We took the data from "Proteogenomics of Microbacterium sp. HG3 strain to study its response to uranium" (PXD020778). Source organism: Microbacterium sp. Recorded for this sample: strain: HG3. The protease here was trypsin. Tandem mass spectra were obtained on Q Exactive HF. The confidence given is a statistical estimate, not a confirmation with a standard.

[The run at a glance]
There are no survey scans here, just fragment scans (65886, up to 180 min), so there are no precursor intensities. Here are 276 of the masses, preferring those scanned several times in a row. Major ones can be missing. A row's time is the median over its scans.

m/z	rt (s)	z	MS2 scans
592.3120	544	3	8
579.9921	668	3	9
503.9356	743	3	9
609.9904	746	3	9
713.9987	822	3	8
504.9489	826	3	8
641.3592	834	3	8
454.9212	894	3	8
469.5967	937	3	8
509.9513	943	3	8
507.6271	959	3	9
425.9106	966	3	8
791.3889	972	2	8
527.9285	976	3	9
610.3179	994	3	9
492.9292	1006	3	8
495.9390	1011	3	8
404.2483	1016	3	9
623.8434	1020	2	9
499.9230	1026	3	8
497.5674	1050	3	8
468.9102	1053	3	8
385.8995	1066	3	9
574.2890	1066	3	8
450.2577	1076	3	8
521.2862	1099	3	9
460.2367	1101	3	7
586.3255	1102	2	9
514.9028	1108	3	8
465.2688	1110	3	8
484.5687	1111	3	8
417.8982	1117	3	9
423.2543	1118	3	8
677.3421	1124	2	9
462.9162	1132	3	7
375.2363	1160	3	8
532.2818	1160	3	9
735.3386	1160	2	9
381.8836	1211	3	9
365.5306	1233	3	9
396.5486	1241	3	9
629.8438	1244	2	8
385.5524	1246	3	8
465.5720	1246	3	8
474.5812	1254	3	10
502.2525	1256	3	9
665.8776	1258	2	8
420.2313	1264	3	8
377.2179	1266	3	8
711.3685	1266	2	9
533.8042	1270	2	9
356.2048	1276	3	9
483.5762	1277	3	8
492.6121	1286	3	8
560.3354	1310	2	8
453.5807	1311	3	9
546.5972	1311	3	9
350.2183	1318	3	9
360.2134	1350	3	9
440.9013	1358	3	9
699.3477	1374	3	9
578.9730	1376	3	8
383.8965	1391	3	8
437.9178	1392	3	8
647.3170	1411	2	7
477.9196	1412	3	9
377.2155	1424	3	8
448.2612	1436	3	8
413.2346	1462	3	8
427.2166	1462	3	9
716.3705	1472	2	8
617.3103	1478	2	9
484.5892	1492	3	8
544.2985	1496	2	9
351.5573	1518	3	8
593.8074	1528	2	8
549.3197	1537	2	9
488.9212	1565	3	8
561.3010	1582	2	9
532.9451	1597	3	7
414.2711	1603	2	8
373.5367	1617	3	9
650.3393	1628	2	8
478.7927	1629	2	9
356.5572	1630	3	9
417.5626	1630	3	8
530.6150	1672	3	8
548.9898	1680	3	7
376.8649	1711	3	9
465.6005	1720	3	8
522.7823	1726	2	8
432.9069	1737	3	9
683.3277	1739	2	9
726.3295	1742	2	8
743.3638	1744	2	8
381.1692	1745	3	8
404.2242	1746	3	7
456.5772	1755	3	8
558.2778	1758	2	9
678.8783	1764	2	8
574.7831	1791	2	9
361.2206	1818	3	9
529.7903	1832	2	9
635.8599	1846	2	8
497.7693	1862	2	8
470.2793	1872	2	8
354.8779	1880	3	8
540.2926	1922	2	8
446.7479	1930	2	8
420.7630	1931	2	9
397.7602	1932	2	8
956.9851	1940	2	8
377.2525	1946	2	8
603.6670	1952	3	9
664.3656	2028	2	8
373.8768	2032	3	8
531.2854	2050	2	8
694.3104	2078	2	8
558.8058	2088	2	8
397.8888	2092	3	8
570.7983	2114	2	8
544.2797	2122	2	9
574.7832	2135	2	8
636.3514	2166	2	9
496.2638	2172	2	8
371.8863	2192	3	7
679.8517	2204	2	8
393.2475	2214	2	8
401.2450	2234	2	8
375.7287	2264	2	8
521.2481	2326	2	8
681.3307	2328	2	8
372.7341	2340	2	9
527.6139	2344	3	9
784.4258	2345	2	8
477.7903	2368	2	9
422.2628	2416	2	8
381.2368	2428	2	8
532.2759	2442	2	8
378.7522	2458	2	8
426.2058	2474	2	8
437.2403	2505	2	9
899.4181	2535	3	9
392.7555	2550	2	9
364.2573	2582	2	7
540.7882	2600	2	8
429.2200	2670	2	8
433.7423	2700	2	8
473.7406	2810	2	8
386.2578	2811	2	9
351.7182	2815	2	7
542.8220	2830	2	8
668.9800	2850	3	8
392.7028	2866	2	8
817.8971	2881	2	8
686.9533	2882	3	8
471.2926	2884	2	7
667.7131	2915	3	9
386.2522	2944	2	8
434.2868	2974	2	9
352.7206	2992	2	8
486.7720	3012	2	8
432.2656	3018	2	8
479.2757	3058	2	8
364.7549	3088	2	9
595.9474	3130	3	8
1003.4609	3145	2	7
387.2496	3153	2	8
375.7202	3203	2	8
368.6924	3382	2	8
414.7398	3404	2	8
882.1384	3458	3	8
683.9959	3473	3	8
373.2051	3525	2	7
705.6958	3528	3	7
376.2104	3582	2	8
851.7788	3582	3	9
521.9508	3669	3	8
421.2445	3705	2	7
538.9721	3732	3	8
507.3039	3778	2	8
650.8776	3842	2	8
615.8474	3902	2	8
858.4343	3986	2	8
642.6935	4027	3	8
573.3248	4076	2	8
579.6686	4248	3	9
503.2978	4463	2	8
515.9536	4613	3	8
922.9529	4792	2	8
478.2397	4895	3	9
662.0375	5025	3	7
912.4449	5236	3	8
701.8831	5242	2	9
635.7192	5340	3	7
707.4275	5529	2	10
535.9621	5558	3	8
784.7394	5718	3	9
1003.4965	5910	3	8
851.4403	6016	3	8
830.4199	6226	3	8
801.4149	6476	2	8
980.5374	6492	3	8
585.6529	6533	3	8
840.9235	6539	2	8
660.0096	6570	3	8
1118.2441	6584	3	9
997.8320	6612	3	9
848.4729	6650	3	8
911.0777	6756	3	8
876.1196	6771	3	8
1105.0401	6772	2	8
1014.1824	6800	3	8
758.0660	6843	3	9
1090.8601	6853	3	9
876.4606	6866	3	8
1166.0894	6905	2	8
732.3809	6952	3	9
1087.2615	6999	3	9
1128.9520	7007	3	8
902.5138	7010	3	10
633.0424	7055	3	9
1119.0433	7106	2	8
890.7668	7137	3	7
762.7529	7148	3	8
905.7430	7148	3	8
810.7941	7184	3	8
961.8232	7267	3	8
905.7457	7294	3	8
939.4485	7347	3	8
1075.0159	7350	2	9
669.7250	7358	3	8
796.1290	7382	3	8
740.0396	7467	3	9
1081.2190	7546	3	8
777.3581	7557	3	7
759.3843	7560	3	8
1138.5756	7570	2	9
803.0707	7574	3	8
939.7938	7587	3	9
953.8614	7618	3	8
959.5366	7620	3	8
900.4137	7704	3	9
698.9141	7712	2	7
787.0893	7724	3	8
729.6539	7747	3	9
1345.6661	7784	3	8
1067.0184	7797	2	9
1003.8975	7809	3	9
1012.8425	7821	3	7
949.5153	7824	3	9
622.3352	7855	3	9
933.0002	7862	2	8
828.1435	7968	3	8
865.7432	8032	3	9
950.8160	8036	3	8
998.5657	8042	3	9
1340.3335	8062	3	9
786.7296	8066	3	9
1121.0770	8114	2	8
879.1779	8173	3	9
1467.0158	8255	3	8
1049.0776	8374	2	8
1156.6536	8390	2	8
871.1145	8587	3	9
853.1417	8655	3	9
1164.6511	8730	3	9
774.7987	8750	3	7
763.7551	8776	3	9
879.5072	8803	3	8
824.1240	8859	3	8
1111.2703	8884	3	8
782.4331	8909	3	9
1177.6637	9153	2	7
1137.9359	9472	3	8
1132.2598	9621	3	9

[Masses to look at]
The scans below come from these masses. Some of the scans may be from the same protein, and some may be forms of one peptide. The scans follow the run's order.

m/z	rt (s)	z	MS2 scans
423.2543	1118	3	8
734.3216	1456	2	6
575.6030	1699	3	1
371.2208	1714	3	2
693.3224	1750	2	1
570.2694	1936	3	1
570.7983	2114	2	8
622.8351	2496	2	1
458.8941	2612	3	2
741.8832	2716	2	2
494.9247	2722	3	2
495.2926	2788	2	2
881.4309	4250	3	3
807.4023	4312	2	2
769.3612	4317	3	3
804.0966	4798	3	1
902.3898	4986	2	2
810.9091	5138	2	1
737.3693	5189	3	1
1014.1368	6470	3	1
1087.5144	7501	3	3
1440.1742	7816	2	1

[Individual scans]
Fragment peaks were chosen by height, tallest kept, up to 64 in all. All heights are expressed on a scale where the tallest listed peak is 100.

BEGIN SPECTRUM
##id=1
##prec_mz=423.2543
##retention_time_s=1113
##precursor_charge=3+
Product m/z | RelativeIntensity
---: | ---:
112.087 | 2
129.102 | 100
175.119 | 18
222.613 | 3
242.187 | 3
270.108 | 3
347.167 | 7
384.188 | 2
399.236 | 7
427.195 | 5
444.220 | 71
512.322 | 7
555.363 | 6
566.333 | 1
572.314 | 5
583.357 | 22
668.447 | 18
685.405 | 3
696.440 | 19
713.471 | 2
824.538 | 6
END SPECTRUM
Shortlist: {"RIELALKPGDR": "almost certain"}
Source protein: Ribonuclease E (MLI01_09690, A0A4Y4B779, Microbacterium maritypicum)
Marked peaks: 112.087 (R-NH3 immonium) | 175.119 (y1) | 222.613 (y4^2+) | 242.187 (LK internal) | 270.108 (PGD internal) | 347.167 (y3) | 399.236 (b3) | 427.195 (y4-NH3) | 444.220 (y4) | 512.322 (b4) | 555.363 (a5) | 566.333 (b5-NH3) | 572.314 (y5) | 583.357 (b5) | 668.447 (a6) | 685.405 (y6) | 696.440 (b6) | 824.538 (b7)

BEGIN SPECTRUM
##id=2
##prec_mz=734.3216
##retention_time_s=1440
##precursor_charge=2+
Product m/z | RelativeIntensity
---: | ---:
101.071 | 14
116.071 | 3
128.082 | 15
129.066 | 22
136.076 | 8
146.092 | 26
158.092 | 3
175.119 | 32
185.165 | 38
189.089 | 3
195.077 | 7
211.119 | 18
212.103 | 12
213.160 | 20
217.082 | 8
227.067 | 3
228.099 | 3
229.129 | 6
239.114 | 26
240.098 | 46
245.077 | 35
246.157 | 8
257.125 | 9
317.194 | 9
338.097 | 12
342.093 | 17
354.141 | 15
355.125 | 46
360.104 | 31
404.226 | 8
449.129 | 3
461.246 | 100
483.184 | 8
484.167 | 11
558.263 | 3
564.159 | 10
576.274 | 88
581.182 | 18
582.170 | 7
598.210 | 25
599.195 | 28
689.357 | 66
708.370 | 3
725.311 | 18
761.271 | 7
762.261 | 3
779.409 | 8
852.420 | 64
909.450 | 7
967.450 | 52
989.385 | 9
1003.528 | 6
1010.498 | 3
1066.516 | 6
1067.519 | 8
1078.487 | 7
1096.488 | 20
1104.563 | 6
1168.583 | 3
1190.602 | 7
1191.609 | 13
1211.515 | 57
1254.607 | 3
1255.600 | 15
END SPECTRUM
Shortlist: {"QQDEDYIDGSAAR": "almost certain"}
Marked peaks: 101.071 (a1) | 136.076 (Y immonium) | 158.092 (y1-NH3) | 175.119 (y1) | 217.082 (DE-CO internal) | 227.067 (DE-H2O internal) | 229.129 (a2) | 239.114 (b2-H2O) | 240.098 (b2-NH3) | 245.077 (DE internal) | 246.157 (y2) | 257.125 (b2) | 317.194 (y3) | 342.093 (DED-H2O internal) | 354.141 (b3-H2O) | 355.125 (b3-NH3) | 360.104 (DED internal) | 404.226 (y4) | 461.246 (y5) | 483.184 (b4-H2O) | 484.167 (b4-NH3) | 558.263 (y6-H2O) | 576.274 (y6) | 598.210 (b5-H2O) | 599.195 (b5-NH3) | 689.357 (y7) | 725.311 (p-H2O^2+) | 761.271 (b6-H2O) | 762.261 (b6-NH3) | 852.420 (y8) | 967.450 (y9) | 989.385 (b8-H2O) | 1078.487 (y10-H2O) | 1096.488 (y10) | 1211.515 (y11)
Likely co-fragmented peptide: LVSTGTEATM(+15.99)TAIR (2+), giving 213.160 (b2) | 708.370 (y6) | 779.409 (y7) | 1066.516 (y10) | 1254.607 (y12)

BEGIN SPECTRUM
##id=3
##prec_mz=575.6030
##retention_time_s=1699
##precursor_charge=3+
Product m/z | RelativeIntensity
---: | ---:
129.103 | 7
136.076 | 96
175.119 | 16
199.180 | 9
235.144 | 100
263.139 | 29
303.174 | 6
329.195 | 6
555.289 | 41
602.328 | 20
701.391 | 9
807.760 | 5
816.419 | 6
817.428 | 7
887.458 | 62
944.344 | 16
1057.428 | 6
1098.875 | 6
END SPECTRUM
Shortlist: {"M(+15.99)QHATDDELLPEGPR": "highly likely"}
Marked peaks: 175.119 (y1) | 329.195 (y3) | 555.289 (y5) | 944.344 (b8) | 1057.428 (b9)

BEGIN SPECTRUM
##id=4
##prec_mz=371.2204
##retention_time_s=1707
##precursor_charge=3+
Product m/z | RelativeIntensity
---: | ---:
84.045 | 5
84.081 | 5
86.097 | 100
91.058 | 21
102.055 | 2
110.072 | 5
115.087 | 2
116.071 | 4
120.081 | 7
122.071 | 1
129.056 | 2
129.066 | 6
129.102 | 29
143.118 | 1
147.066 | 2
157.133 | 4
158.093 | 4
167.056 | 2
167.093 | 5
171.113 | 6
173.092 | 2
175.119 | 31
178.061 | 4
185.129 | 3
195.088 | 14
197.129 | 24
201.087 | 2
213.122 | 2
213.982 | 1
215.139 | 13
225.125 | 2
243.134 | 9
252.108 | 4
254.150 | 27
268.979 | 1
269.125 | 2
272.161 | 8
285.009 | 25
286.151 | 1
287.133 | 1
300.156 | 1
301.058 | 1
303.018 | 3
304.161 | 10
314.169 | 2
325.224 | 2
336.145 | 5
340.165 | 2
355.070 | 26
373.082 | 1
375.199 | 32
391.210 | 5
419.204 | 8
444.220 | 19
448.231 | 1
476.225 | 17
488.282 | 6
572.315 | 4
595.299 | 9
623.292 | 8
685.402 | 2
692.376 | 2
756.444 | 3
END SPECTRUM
Against scan 1, this peptide measures about 156.10 Da lighter. Shared peaks include scan 1's y1, y4, y5 and y6. Moved by the same mass: that scan's b3 to 243.134 (b2 here).
Shortlist: {"IELALKPGDR": "almost certain"}
Source protein: Ribonuclease E (MLI01_09690, A0A4Y4B779, Microbacterium maritypicum)
Marked peaks: 84.045 (E-H2O immonium) | 84.081 (K-NH3 immonium) | 86.097 (L/I immonium) | 102.055 (E immonium) | 158.093 (y1-NH3) | 175.119 (y1) | 215.139 (a2) | 225.125 (b2-H2O) | 243.134 (b2) | 314.169 (ELA internal) | 444.220 (y4) | 572.315 (y5) | 685.402 (y6) | 756.444 (y7)

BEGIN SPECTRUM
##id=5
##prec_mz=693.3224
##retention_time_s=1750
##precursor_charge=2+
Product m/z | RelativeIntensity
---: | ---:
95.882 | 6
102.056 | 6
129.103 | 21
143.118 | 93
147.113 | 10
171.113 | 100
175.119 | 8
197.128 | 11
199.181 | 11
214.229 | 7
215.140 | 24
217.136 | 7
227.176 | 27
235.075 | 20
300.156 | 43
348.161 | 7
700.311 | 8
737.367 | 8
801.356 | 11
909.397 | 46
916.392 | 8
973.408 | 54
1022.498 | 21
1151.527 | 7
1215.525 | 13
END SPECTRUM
Shortlist: {"AVEIGDTGYM(+15.99)ASR": "almost certain"}
Marked peaks: 102.056 (E immonium) | 143.118 (a2) | 171.113 (b2) | 175.119 (y1) | 300.156 (b3) | 700.311 (y6) | 801.356 (y7) | 916.392 (y8) | 973.408 (y9) | 1022.498 (y10-CH4SO) | 1215.525 (y11)

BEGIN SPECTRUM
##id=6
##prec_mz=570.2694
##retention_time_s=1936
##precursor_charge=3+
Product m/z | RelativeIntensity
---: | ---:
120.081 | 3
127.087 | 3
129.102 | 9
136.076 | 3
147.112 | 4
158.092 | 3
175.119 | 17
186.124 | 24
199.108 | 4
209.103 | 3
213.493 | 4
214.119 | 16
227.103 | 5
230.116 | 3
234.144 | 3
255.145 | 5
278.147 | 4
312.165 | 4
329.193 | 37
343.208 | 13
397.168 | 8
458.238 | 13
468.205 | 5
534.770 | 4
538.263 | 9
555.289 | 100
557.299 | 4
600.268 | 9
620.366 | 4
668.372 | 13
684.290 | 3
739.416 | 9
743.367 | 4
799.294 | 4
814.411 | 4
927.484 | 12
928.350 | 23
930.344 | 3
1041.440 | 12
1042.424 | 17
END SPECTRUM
Compared with scan 3, this peptide measures about 16.00 Da lighter. The peaks in common include scan 3's y1, y3 and y5. Moved by the same mass: that scan's b8 to 928.350, b9 to 1041.440.
Shortlist: {"MQHATDDELLPEGPR": "almost certain"}
Marked peaks: 158.092 (y1-NH3) | 175.119 (y1) | 199.108 (PE-CO internal) | 209.103 (HA internal) | 227.103 (PE internal) | 255.145 (y2-NH3) | 278.147 (y5^2+) | 312.165 (y3-NH3) | 329.193 (y3) | 397.168 (b3) | 458.238 (y4) | 468.205 (b4) | 538.263 (y5-NH3) | 555.289 (y5) | 668.372 (y6) | 684.290 (b6) | 799.294 (b7) | 928.350 (b8) | 1041.440 (b9)

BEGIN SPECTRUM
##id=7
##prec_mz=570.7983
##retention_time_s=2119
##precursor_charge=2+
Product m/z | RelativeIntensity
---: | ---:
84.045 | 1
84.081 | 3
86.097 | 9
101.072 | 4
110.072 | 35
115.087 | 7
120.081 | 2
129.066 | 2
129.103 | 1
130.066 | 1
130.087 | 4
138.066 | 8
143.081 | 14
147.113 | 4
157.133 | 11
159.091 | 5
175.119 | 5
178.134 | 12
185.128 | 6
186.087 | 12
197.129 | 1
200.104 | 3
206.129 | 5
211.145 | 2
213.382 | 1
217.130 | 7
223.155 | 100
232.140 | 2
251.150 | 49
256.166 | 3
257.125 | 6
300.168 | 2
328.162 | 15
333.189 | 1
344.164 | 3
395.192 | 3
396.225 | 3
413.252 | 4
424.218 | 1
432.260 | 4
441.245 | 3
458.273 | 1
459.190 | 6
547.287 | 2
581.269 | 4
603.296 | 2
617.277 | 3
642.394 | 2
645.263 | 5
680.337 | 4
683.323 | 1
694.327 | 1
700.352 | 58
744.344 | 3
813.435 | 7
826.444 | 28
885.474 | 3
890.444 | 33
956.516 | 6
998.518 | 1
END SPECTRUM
Shortlist: {"AAGQIPGWQGR": "almost certain"}
Marked peaks: 84.045 (Q-NH3 immonium) | 86.097 (L/I immonium) | 101.072 (Q immonium) | 115.087 (a2) | 143.081 (b2) | 159.091 (W immonium) | 175.119 (y1) | 200.104 (b3) | 232.140 (y2) | 257.125 (AGQ internal) | 300.168 (a4) | 328.162 (b4) | 396.225 (GQIP internal) | 413.252 (a5) | 424.218 (b5-NH3) | 441.245 (b5) | 603.296 (y5) | 683.323 (y6-NH3) | 700.352 (y6) | 813.435 (y7) | 998.518 (y9)
Likely co-fragmented peptide: HIPVM(+15.99)DWVK (2+), giving 147.113 (y1) | 251.150 (b2) | 432.260 (y3) | 547.287 (y4) | 694.327 (y5) | 890.444 (y7)

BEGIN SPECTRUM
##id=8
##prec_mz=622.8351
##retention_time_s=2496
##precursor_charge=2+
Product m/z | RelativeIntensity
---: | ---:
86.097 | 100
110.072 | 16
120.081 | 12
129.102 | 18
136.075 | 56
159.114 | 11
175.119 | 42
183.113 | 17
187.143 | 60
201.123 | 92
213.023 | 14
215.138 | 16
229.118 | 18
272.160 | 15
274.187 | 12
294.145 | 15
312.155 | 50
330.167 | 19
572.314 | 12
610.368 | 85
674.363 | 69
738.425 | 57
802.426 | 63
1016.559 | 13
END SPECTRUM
Shortlist: {"EVTLGAPVVM(+15.99)GR": "highly likely"}
Marked peaks: 86.097 (L/I immonium) | 175.119 (y1) | 187.143 (TL-CO internal) | 201.123 (a2) | 215.138 (TL internal) | 229.118 (b2) | 272.160 (TLG internal) | 312.155 (b3-H2O) | 330.167 (b3) | 610.368 (y6-CH4SO) | 674.363 (y6) | 738.425 (y8-CH4SO) | 802.426 (y8) | 1016.559 (y10)

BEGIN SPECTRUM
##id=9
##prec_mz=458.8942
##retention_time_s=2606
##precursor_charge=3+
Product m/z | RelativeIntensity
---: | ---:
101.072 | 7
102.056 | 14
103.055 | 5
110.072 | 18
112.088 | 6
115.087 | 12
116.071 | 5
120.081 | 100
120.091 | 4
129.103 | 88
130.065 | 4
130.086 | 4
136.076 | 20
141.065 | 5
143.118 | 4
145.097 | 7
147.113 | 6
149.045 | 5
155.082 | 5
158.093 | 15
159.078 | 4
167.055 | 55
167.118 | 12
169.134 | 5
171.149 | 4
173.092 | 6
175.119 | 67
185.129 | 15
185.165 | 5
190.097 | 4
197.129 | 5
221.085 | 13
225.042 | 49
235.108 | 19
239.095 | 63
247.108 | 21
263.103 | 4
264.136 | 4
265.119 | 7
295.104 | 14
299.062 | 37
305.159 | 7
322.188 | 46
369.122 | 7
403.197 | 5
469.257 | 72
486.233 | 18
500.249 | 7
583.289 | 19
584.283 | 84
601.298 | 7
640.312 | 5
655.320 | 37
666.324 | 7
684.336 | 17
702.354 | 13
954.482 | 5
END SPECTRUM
Shortlist: {"EYKPTTADFFR": "almost certain"}
Marked peaks: 102.056 (a1) | 112.088 (R-NH3 immonium) | 120.081 (F immonium) | 136.076 (Y immonium) | 145.097 (TA-CO internal) | 155.082 (TA-H2O internal) | 158.093 (y1-NH3) | 173.092 (TA internal) | 175.119 (y1) | 235.108 (DF-CO internal) | 263.103 (DF internal) | 265.119 (a2) | 305.159 (y2-NH3) | 322.188 (y2) | 403.197 (b3-H2O) | 469.257 (y3) | 500.249 (b4-H2O) | 584.283 (y4) | 601.298 (b5-H2O) | 655.320 (y5) | 702.354 (b6-H2O)

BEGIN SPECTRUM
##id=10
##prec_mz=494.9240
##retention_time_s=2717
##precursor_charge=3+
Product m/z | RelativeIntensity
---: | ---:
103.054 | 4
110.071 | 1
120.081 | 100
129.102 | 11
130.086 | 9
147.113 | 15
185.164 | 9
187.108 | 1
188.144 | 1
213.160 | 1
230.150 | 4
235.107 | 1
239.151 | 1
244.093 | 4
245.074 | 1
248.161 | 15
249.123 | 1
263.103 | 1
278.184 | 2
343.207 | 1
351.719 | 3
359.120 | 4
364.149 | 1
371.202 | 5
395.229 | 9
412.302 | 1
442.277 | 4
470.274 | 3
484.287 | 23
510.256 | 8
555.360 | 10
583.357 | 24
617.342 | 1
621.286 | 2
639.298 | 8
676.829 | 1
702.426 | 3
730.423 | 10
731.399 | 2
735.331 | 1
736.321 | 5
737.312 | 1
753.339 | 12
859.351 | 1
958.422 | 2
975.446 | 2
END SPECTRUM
Shortlist: {"IVRDVFNEDFTK": "almost certain"}
Source protein: Ribonuclease E (MLI01_09690, A0A4Y4B779, Microbacterium maritypicum)
Marked peaks: 120.081 (F immonium) | 129.102 (y1-H2O) | 130.086 (y1-NH3) | 147.113 (y1) | 185.164 (a2) | 213.160 (b2) | 230.150 (y2-H2O) | 235.107 (DF-CO internal) | 244.093 (NE internal) | 245.074 (ED internal) | 248.161 (y2) | 249.123 (FT internal) | 263.103 (DF internal) | 359.120 (NED internal) | 364.149 (DFT internal) | 371.202 (VRD internal) | 395.229 (y3) | 470.274 (VRDV internal) | 484.287 (b4) | 510.256 (y4) | 555.360 (a5) | 583.357 (b5) | 621.286 (y5-H2O) | 639.298 (y5) | 676.829 (y11-NH3^2+) | 702.426 (a6) | 730.423 (b6) | 735.331 (y6-H2O) | 736.321 (y6-NH3) | 753.339 (y6)

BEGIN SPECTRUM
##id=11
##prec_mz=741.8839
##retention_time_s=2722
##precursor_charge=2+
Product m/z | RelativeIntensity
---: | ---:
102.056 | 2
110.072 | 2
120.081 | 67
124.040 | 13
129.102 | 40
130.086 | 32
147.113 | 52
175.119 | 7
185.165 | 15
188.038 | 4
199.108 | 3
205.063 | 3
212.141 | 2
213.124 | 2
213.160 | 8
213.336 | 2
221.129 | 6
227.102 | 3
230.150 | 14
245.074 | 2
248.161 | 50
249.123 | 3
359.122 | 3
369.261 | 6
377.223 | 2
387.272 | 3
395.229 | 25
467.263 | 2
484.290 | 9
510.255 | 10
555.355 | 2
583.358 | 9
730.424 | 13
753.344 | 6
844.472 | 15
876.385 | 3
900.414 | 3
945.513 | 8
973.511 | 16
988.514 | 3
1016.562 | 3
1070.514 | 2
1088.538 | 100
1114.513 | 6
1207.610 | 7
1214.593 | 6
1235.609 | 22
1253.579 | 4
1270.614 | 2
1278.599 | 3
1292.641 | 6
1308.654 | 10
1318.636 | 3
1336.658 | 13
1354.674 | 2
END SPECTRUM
The same neutral mass as scan 10, at another charge and at about the same time. Shared peaks include scan 10's b4, b5, b6, y1, y2, y3, y4 and y6.
Shortlist: {"IVRDVFNEDFTK": "almost certain"}
Source protein: Ribonuclease E (MLI01_09690, A0A4Y4B779, Microbacterium maritypicum)
Marked peaks: 102.056 (E immonium) | 120.081 (F immonium) | 129.102 (y1-H2O) | 130.086 (y1-NH3) | 147.113 (y1) | 185.165 (a2) | 213.160 (b2) | 221.129 (FT-CO internal) | 230.150 (y2-H2O) | 248.161 (y2) | 249.123 (FT internal) | 359.122 (NED internal) | 369.261 (b3) | 377.223 (y3-H2O) | 395.229 (y3) | 467.263 (b4-NH3) | 484.290 (b4) | 510.255 (y4) | 583.358 (b5) | 730.424 (b6) | 753.344 (y6) | 844.472 (b7) | 900.414 (y7) | 945.513 (a8) | 973.511 (b8) | 1088.538 (b9) | 1114.513 (y9) | 1207.610 (a10) | 1235.609 (b10) | 1253.579 (y10-NH3) | 1270.614 (y10) | 1308.654 (a11) | 1318.636 (b11-H2O) | 1336.658 (b11)

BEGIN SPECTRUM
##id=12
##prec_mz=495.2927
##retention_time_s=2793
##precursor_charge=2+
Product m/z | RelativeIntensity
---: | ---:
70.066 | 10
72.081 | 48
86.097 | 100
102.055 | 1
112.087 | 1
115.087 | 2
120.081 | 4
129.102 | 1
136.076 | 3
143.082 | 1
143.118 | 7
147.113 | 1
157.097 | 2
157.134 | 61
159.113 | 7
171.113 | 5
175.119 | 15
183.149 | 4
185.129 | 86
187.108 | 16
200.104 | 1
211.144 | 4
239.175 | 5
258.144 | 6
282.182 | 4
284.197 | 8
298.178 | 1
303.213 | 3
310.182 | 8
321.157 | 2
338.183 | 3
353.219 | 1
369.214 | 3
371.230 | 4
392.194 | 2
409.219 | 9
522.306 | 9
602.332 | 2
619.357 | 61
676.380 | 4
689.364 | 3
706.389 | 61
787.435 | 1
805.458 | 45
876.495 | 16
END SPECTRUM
Shortlist: {"LAVSPLAYR": "almost certain"}
Source protein: PH domain-containing protein (MLI01_18970, A0A4Y4B8G2, Microbacterium maritypicum)
Marked peaks: 70.066 (P immonium) | 72.081 (V immonium) | 86.097 (L/I immonium) | 112.087 (R-NH3 immonium) | 136.076 (Y immonium) | 143.118 (AV-CO internal) | 157.134 (a2) | 159.113 (VS-CO internal) | 171.113 (AV internal) | 175.119 (y1) | 183.149 (PL-CO internal) | 185.129 (b2) | 187.108 (VS internal) | 211.144 (PL internal) | 258.144 (AVS internal) | 282.182 (PLA internal) | 284.197 (b3) | 298.178 (SPL internal) | 310.182 (y5^2+) | 321.157 (y2-NH3) | 338.183 (y2) | 353.219 (b4-H2O) | 369.214 (SPLA internal) | 371.230 (b4) | 392.194 (y3-NH3) | 409.219 (y3) | 522.306 (y4) | 602.332 (y5-NH3) | 619.357 (y5) | 689.364 (y6-NH3) | 706.389 (y6) | 805.458 (y7) | 876.495 (y8)

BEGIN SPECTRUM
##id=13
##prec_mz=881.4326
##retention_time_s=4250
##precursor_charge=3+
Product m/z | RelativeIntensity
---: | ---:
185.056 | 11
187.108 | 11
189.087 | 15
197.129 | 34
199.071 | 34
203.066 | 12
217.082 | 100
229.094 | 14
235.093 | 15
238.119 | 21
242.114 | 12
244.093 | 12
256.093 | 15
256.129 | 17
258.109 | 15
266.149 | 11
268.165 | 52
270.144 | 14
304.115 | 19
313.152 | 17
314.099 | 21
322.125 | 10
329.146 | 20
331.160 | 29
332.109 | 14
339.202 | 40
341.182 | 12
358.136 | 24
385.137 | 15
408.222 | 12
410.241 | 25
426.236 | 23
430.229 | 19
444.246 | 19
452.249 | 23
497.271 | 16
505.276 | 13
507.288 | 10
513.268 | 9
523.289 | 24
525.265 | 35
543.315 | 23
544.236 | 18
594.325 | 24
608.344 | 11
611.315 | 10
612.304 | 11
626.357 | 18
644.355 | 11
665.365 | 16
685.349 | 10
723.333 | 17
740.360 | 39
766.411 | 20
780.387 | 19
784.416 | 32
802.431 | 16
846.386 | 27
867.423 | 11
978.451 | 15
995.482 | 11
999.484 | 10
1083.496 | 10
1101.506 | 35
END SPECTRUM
Shortlist: {"VSTAALTGTPVSVNNEPSAPVAAADSES": "highly likely"}
Source protein: Ribonuclease E (MLI01_09690, A0A4Y4B779, Microbacterium maritypicum)
Marked peaks: 187.108 (b2) | 217.082 (y2-H2O) | 235.093 (y2) | 238.119 (GTP-H2O internal) | 256.129 (GTP internal) | 258.109 (AAD internal) | 268.165 (APV internal) | 270.144 (b3-H2O) | 304.115 (y3-H2O) | 314.099 (DSE-H2O internal) | 322.125 (y3) | 329.146 (AAAD internal) | 331.160 (STAA internal) | 332.109 (DSE internal) | 339.202 (APVA internal) | 341.182 (b4-H2O) | 358.136 (NNE internal) | 410.241 (PVAAA internal) | 430.229 (b5) | 452.249 (PSAPV internal) | 497.271 (PVSVN internal) | 523.289 (PSAPVA internal) | 525.265 (PVAAAD internal) | 543.315 (b6) | 611.315 (PVSVNN internal) | 626.357 (b7-H2O) | 784.416 (b9-H2O) | 802.431 (b9) | 846.386 (y9) | 1083.496 (y12-H2O) | 1101.506 (y12)

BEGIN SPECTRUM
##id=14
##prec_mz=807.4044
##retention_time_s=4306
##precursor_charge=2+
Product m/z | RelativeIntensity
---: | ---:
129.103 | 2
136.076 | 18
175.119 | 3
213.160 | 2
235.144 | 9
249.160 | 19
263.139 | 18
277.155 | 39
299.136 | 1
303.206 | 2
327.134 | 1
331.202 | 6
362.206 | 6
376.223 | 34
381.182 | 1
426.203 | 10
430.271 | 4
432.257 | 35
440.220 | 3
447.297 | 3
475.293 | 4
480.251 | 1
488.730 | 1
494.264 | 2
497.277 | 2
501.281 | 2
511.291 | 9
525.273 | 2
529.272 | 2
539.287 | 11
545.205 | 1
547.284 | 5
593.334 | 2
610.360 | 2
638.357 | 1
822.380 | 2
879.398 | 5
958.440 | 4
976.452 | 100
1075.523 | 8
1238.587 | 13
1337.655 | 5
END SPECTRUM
Shortlist: {"YLVYVPGGSMN(+0.98)GISR": "almost certain"}
Source protein: Ribonuclease E (MLI01_09690, A0A4Y4B779, Microbacterium maritypicum)
Marked peaks: 136.076 (Y immonium) | 175.119 (y1) | 213.160 (LV internal) | 235.144 (VY-CO internal) | 249.160 (a2) | 263.139 (VY internal) | 277.155 (b2) | 299.136 (PGGS internal) | 362.206 (VYV internal) | 376.223 (b3) | 432.257 (y4) | 475.293 (LVYV internal) | 488.730 (y10^2+) | 511.291 (a4) | 529.272 (y5-H2O) | 539.287 (b4) | 545.205 (PGGSMN(+0.98) internal) | 547.284 (y5) | 610.360 (a5) | 638.357 (b5) | 822.380 (y8) | 879.398 (y9) | 958.440 (y10-H2O) | 976.452 (y10) | 1075.523 (y11) | 1238.587 (y12) | 1337.655 (y13)

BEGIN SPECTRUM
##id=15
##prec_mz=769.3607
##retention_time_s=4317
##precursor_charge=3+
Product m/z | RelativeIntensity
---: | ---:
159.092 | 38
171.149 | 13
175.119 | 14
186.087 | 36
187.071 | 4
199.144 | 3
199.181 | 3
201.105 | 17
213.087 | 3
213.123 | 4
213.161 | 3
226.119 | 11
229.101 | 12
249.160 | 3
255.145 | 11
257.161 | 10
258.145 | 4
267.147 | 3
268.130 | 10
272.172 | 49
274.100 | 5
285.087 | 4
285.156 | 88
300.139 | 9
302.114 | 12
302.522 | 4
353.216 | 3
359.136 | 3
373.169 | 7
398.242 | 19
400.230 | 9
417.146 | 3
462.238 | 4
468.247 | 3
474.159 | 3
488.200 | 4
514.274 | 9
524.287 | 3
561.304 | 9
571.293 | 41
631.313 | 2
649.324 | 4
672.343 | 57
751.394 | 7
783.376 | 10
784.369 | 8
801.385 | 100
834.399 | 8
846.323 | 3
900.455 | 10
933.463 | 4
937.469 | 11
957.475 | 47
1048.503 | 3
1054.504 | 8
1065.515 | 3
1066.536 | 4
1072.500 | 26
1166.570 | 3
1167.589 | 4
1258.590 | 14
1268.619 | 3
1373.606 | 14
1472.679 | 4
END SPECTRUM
Shortlist: {"NAVLYSGEVDWDGVETGNQPR": "almost certain"}
Source protein: Ribonuclease E (MLI01_09690, A0A4Y4B779, Microbacterium maritypicum)
Marked peaks: 159.092 (W immonium) | 175.119 (y1) | 186.087 (b2) | 187.071 (GE internal) | 213.161 (VL internal) | 226.119 (QP internal) | 255.145 (y2-NH3) | 257.161 (a3) | 267.147 (b3-H2O) | 268.130 (b3-NH3) | 272.172 (y2) | 285.156 (b3) | 302.114 (DW internal) | 359.136 (WDG internal) | 373.169 (SGEV internal) | 398.242 (b4) | 400.230 (y3) | 474.159 (DWDG internal) | 514.274 (y4) | 561.304 (b5) | 571.293 (y5) | 631.313 (b6-NH3) | 672.343 (y6) | 783.376 (y7-H2O) | 801.385 (y7) | 834.399 (b8) | 900.455 (y8) | 933.463 (b9) | 957.475 (y9) | 1048.503 (b10) | 1072.500 (y10) | 1258.590 (y11) | 1373.606 (y12) | 1472.679 (y13)

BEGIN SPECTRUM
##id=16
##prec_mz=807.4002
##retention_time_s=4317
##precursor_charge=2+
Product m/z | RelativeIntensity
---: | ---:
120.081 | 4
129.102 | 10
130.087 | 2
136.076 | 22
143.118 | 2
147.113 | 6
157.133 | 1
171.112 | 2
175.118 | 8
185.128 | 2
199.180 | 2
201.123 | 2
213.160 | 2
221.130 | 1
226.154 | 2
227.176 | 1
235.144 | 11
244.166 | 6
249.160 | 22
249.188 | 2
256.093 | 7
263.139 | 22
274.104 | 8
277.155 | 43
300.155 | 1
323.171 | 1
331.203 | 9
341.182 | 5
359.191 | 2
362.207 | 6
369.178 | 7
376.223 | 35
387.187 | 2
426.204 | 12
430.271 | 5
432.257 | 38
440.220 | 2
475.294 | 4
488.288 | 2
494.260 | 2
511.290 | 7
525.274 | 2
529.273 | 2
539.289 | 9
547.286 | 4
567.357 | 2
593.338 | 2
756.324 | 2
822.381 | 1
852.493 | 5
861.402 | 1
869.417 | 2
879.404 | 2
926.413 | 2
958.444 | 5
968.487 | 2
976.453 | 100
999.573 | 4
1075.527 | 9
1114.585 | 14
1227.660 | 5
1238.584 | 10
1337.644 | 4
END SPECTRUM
Same precursor as scan 14 and at about the same time. Shared peaks include scan 14's y4, y5, y8, y9, y10, y11, y12 and y13.
Shortlist: {"YLVYVPGGSMN(+0.98)GISR": "highly likely"}
Source protein: Ribonuclease E (MLI01_09690, A0A4Y4B779, Microbacterium maritypicum)
Marked peaks: 136.076 (Y immonium) | 143.118 (GI-CO internal) | 171.112 (GI internal) | 175.118 (y1) | 201.123 (IS internal) | 213.160 (LV internal) | 235.144 (VY-CO internal) | 249.160 (a2) | 263.139 (VY internal) | 277.155 (b2) | 362.207 (VYV internal) | 376.223 (b3) | 432.257 (y4) | 475.294 (LVYV internal) | 511.290 (a4) | 529.273 (y5-H2O) | 539.289 (b4) | 547.286 (y5) | 822.381 (y8) | 861.402 (y9-H2O) | 879.404 (y9) | 958.444 (y10-H2O) | 976.453 (y10) | 1075.527 (y11) | 1238.584 (y12) | 1337.644 (y13)

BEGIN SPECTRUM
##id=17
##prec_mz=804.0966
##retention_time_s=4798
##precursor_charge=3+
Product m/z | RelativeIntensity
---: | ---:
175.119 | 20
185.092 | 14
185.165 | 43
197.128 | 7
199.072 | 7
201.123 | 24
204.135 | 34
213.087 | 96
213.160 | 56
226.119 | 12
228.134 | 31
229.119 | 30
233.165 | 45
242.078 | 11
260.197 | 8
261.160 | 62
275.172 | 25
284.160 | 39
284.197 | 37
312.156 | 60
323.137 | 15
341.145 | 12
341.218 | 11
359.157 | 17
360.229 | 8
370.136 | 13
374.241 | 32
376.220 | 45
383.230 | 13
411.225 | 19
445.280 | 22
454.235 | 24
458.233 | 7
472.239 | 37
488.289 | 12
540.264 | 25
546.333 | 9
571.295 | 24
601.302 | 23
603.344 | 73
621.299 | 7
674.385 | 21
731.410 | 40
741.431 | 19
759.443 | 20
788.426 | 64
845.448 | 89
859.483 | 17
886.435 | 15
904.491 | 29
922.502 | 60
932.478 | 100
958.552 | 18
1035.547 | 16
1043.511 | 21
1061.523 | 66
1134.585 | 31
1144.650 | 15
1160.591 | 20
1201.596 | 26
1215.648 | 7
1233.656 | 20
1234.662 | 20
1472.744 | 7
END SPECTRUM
Shortlist: {"DDKLVQITTDHSVVQELITAGK": "highly likely"}
Marked peaks: 204.135 (y2) | 275.172 (y3) | 341.145 (b3-H2O) | 359.157 (b3) | 376.220 (y4) | 454.235 (b4-H2O) | 472.239 (b4) | 859.483 (y8) | 958.552 (y9) | 1144.650 (y11)

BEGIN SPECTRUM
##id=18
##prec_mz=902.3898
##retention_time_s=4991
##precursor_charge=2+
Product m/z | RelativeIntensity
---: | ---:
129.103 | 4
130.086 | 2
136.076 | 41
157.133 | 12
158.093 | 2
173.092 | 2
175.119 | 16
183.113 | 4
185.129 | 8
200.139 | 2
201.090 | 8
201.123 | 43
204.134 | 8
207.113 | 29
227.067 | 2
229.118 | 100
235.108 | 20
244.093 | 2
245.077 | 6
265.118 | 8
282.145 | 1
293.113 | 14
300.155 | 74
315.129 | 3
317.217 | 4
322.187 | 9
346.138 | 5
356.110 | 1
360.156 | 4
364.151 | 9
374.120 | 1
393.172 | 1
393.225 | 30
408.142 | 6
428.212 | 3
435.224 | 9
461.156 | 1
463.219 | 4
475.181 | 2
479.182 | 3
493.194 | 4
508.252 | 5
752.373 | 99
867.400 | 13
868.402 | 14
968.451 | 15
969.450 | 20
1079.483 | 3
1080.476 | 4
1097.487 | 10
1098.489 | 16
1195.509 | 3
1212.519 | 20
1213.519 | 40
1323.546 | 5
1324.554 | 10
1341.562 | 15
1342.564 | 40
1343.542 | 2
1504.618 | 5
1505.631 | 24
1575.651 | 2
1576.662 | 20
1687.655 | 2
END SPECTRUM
Shortlist: {"VEAYEDETDPFDAFR": "almost certain"}
Source protein: Ribonuclease E (MLI01_09690, A0A4Y4B779, Microbacterium maritypicum)
Marked peaks: 136.076 (Y immonium) | 158.093 (y1-NH3) | 175.119 (y1) | 201.123 (a2) | 207.113 (AY-CO internal) | 227.067 (ED-H2O internal) | 229.118 (b2) | 235.108 (AY internal) | 245.077 (ED internal) | 265.118 (YE-CO internal) | 282.145 (b3-H2O) | 293.113 (YE internal) | 300.155 (b3) | 322.187 (y2) | 346.138 (EAY-H2O internal) | 356.110 (EDE-H2O internal) | 360.156 (DPF internal) | 364.151 (EAY internal) | 374.120 (EDE internal) | 393.225 (y3) | 408.142 (YED internal) | 435.224 (a4) | 463.219 (b4) | 475.181 (DPFD internal) | 493.194 (EAYE internal) | 508.252 (y4) | 752.373 (y6) | 867.400 (y7) | 868.402 (y7 13C) | 968.451 (y8) | 1079.483 (y9-H2O) | 1097.487 (y9) | 1212.519 (y10) | 1323.546 (y11-H2O) | 1341.562 (y11) | 1504.618 (y12) | 1575.651 (y13)

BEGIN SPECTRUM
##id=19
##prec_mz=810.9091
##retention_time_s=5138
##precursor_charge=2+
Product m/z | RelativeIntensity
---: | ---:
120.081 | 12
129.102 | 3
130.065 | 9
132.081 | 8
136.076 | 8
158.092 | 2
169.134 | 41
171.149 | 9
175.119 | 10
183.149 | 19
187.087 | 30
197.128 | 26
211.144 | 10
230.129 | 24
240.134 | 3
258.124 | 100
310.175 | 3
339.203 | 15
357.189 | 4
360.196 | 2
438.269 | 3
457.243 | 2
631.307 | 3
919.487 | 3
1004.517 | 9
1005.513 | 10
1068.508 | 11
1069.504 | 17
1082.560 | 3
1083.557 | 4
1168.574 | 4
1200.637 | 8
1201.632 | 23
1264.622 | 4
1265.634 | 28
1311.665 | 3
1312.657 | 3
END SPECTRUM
Shortlist: {"AWVPVYSTM(+15.99)IFYK": "highly likely"}
Source protein: Large exoprotein (MLI01_13910, A0A4Y4B4D8, Microbacterium maritypicum)
Marked peaks: 120.081 (F immonium) | 129.102 (y1-H2O) | 136.076 (Y immonium) | 230.129 (a2) | 258.124 (b2) | 310.175 (y2) | 357.189 (b3) | 457.243 (y3) | 1068.508 (y8) | 1264.622 (y10) | 1311.665 (b11) | 1312.657 (b11 13C)

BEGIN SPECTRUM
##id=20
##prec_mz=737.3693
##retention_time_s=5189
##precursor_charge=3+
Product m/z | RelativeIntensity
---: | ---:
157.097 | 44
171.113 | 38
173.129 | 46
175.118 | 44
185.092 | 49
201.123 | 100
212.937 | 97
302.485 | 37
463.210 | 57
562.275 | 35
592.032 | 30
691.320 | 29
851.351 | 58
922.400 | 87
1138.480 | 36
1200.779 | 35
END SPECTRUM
Shortlist: {"KLGLGLLETFSEAC(+57.02)EVC(+57.02)AGR": "highly likely"}
Source protein: Ribonuclease E (MLI01_09690, A0A4Y4B779, Microbacterium maritypicum)
Marked peaks: 171.113 (LG internal) | 175.118 (y1) | 463.210 (y4) | 562.275 (y5) | 691.320 (y6) | 851.351 (y7) | 922.400 (y8) | 1138.480 (y10)

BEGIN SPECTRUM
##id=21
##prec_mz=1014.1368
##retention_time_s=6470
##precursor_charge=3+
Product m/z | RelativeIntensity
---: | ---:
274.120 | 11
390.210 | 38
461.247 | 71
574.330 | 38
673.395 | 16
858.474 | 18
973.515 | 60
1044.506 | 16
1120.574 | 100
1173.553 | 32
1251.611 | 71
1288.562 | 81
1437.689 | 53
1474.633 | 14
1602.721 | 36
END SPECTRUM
Shortlist: unassigned
Seems to contain ions of: GTDRIEDASVEDWQWMFDANVLASQR (3+), giving 390.210 (y3) | 461.247 (y4) | 574.330 (y5) | 673.395 (y6) | 858.474 (y8) | 1120.574 (y10) | 1251.611 (y11) | 1288.562 (b12) | 1437.689 (y12)

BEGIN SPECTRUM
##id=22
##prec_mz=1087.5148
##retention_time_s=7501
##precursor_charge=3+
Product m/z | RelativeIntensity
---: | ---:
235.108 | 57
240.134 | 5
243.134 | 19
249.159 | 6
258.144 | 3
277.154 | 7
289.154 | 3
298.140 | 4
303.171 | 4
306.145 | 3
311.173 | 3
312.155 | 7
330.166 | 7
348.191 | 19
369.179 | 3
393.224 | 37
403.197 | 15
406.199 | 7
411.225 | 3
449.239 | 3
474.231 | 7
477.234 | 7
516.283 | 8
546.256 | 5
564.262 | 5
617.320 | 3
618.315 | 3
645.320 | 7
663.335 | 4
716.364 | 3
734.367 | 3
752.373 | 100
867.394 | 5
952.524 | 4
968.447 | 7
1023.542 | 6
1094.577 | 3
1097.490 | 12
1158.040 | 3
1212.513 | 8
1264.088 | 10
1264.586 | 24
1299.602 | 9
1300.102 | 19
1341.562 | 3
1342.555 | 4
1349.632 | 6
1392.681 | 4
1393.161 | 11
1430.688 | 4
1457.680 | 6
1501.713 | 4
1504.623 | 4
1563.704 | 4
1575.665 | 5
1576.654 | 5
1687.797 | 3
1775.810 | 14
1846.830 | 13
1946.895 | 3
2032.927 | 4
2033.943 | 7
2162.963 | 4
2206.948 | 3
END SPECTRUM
Compared with scan 18, this peptide measures about 1456.76 Da heavier. The peaks in common include scan 18's y6, y7, y8, y9, y10, y11, y12 and y13.
Shortlist: {"AYLESVAPDLLERVEAYEDETDPFDAFR": "almost certain"}
Source protein: Ribonuclease E (MLI01_09690, A0A4Y4B779, Microbacterium maritypicum)
Marked peaks: 235.108 (b2) | 240.134 (SVA-H2O internal) | 243.134 (LE internal) | 249.159 (YL-CO internal) | 258.144 (SVA internal) | 277.154 (YL internal) | 312.155 (LES-H2O internal) | 330.166 (LES internal) | 348.191 (b3) | 393.224 (y3) | 406.199 (YLE internal) | 449.239 (a4) | 477.234 (b4) | 546.256 (b5-H2O) | 564.262 (b5) | 645.320 (b6-H2O) | 663.335 (b6) | 716.364 (b7-H2O) | 734.367 (b7) | 752.373 (y6) | 867.394 (y7) | 968.447 (y8) | 1097.490 (y9) | 1158.040 (y19^2+) | 1212.513 (y10) | 1264.088 (y21^2+) | 1264.586 (y21^2+ 13C) | 1299.602 (y22^2+) | 1300.102 (y22^2+ 13C) | 1341.562 (y11) | 1342.555 (y11 13C) | 1504.623 (y12) | 1575.665 (y13)

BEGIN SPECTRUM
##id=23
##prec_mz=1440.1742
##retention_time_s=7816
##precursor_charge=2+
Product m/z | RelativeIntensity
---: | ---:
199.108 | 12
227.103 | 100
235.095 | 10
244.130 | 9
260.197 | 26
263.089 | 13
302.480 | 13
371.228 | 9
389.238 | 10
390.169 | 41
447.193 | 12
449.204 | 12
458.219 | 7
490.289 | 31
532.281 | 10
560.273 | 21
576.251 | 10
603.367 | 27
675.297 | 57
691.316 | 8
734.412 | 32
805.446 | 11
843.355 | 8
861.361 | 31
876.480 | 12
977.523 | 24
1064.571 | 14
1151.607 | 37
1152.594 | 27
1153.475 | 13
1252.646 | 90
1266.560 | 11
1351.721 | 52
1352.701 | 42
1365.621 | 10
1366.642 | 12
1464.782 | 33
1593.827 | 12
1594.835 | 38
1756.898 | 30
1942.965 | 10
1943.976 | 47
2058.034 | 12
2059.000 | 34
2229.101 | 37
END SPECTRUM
Shortlist: {"MMPEYGLDGEYELVTSSTAAMLTELK": "almost certain"}
Marked peaks: 199.108 (PE-CO internal) | 227.103 (PE internal) | 235.095 (a2) | 244.130 (TAA internal) | 260.197 (y2) | 263.089 (b2) | 371.228 (y3-H2O) | 389.238 (y3) | 390.169 (PEY internal) | 449.204 (YGLD internal) | 490.289 (y4) | 560.273 (PEYGL internal) | 603.367 (y5) | 675.297 (PEYGLD internal) | 734.412 (y6) | 805.446 (y7) | 876.480 (y8) | 977.523 (y9) | 1064.571 (y10) | 1151.607 (y11) | 1252.646 (y12) | 1351.721 (y13) | 1464.782 (y14) | 1593.827 (y15) | 1756.898 (y16) | 1942.965 (y18) | 2058.034 (y19)

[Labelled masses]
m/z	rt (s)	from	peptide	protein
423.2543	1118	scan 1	RIELALKPGDR	Ribonuclease E (A0A4Y4B779)
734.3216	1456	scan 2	QQDEDYIDGSAAR	-
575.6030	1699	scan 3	M(+15.99)QHATDDELLPEGPR	-
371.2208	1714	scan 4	IELALKPGDR	Ribonuclease E (A0A4Y4B779)
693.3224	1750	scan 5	AVEIGDTGYM(+15.99)ASR	-
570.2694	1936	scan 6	MQHATDDELLPEGPR	-
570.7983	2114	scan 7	AAGQIPGWQGR	-
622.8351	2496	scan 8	EVTLGAPVVM(+15.99)GR	-
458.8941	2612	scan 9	EYKPTTADFFR	-
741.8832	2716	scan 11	IVRDVFNEDFTK	Ribonuclease E (A0A4Y4B779)
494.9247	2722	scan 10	IVRDVFNEDFTK	Ribonuclease E (A0A4Y4B779)
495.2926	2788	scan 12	LAVSPLAYR	PH domain-containing protein (A0A4Y4B8G2)
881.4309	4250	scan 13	VSTAALTGTPVSVNNEPSAPVAAADSES	Ribonuclease E (A0A4Y4B779)
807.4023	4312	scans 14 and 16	YLVYVPGGSMN(+0.98)GISR	Ribonuclease E (A0A4Y4B779)
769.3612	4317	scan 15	NAVLYSGEVDWDGVETGNQPR	Ribonuclease E (A0A4Y4B779)
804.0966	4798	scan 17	DDKLVQITTDHSVVQELITAGK	-
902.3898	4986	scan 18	VEAYEDETDPFDAFR	Ribonuclease E (A0A4Y4B779)
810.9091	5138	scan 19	AWVPVYSTM(+15.99)IFYK	Large exoprotein (A0A4Y4B4D8)
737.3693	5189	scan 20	KLGLGLLETFSEAC(+57.02)EVC(+57.02)AGR	Ribonuclease E (A0A4Y4B779)
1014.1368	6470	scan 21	unassigned	-
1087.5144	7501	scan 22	AYLESVAPDLLERVEAYEDETDPFDAFR	Ribonuclease E (A0A4Y4B779)
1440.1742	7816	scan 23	MMPEYGLDGEYELVTSSTAAMLTELK	-

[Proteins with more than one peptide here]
- Scans 1, 4, 10, 11, 13, 14, 15, 16, 18, 20 and 22: 9 peptides of Ribonuclease E (MLI01_09690, A0A4Y4B779, Microbacterium maritypicum). These scans cover residues 358-389, 416-430, 505-516, 530-557, 679-698 and 844-871 of its 871 residues.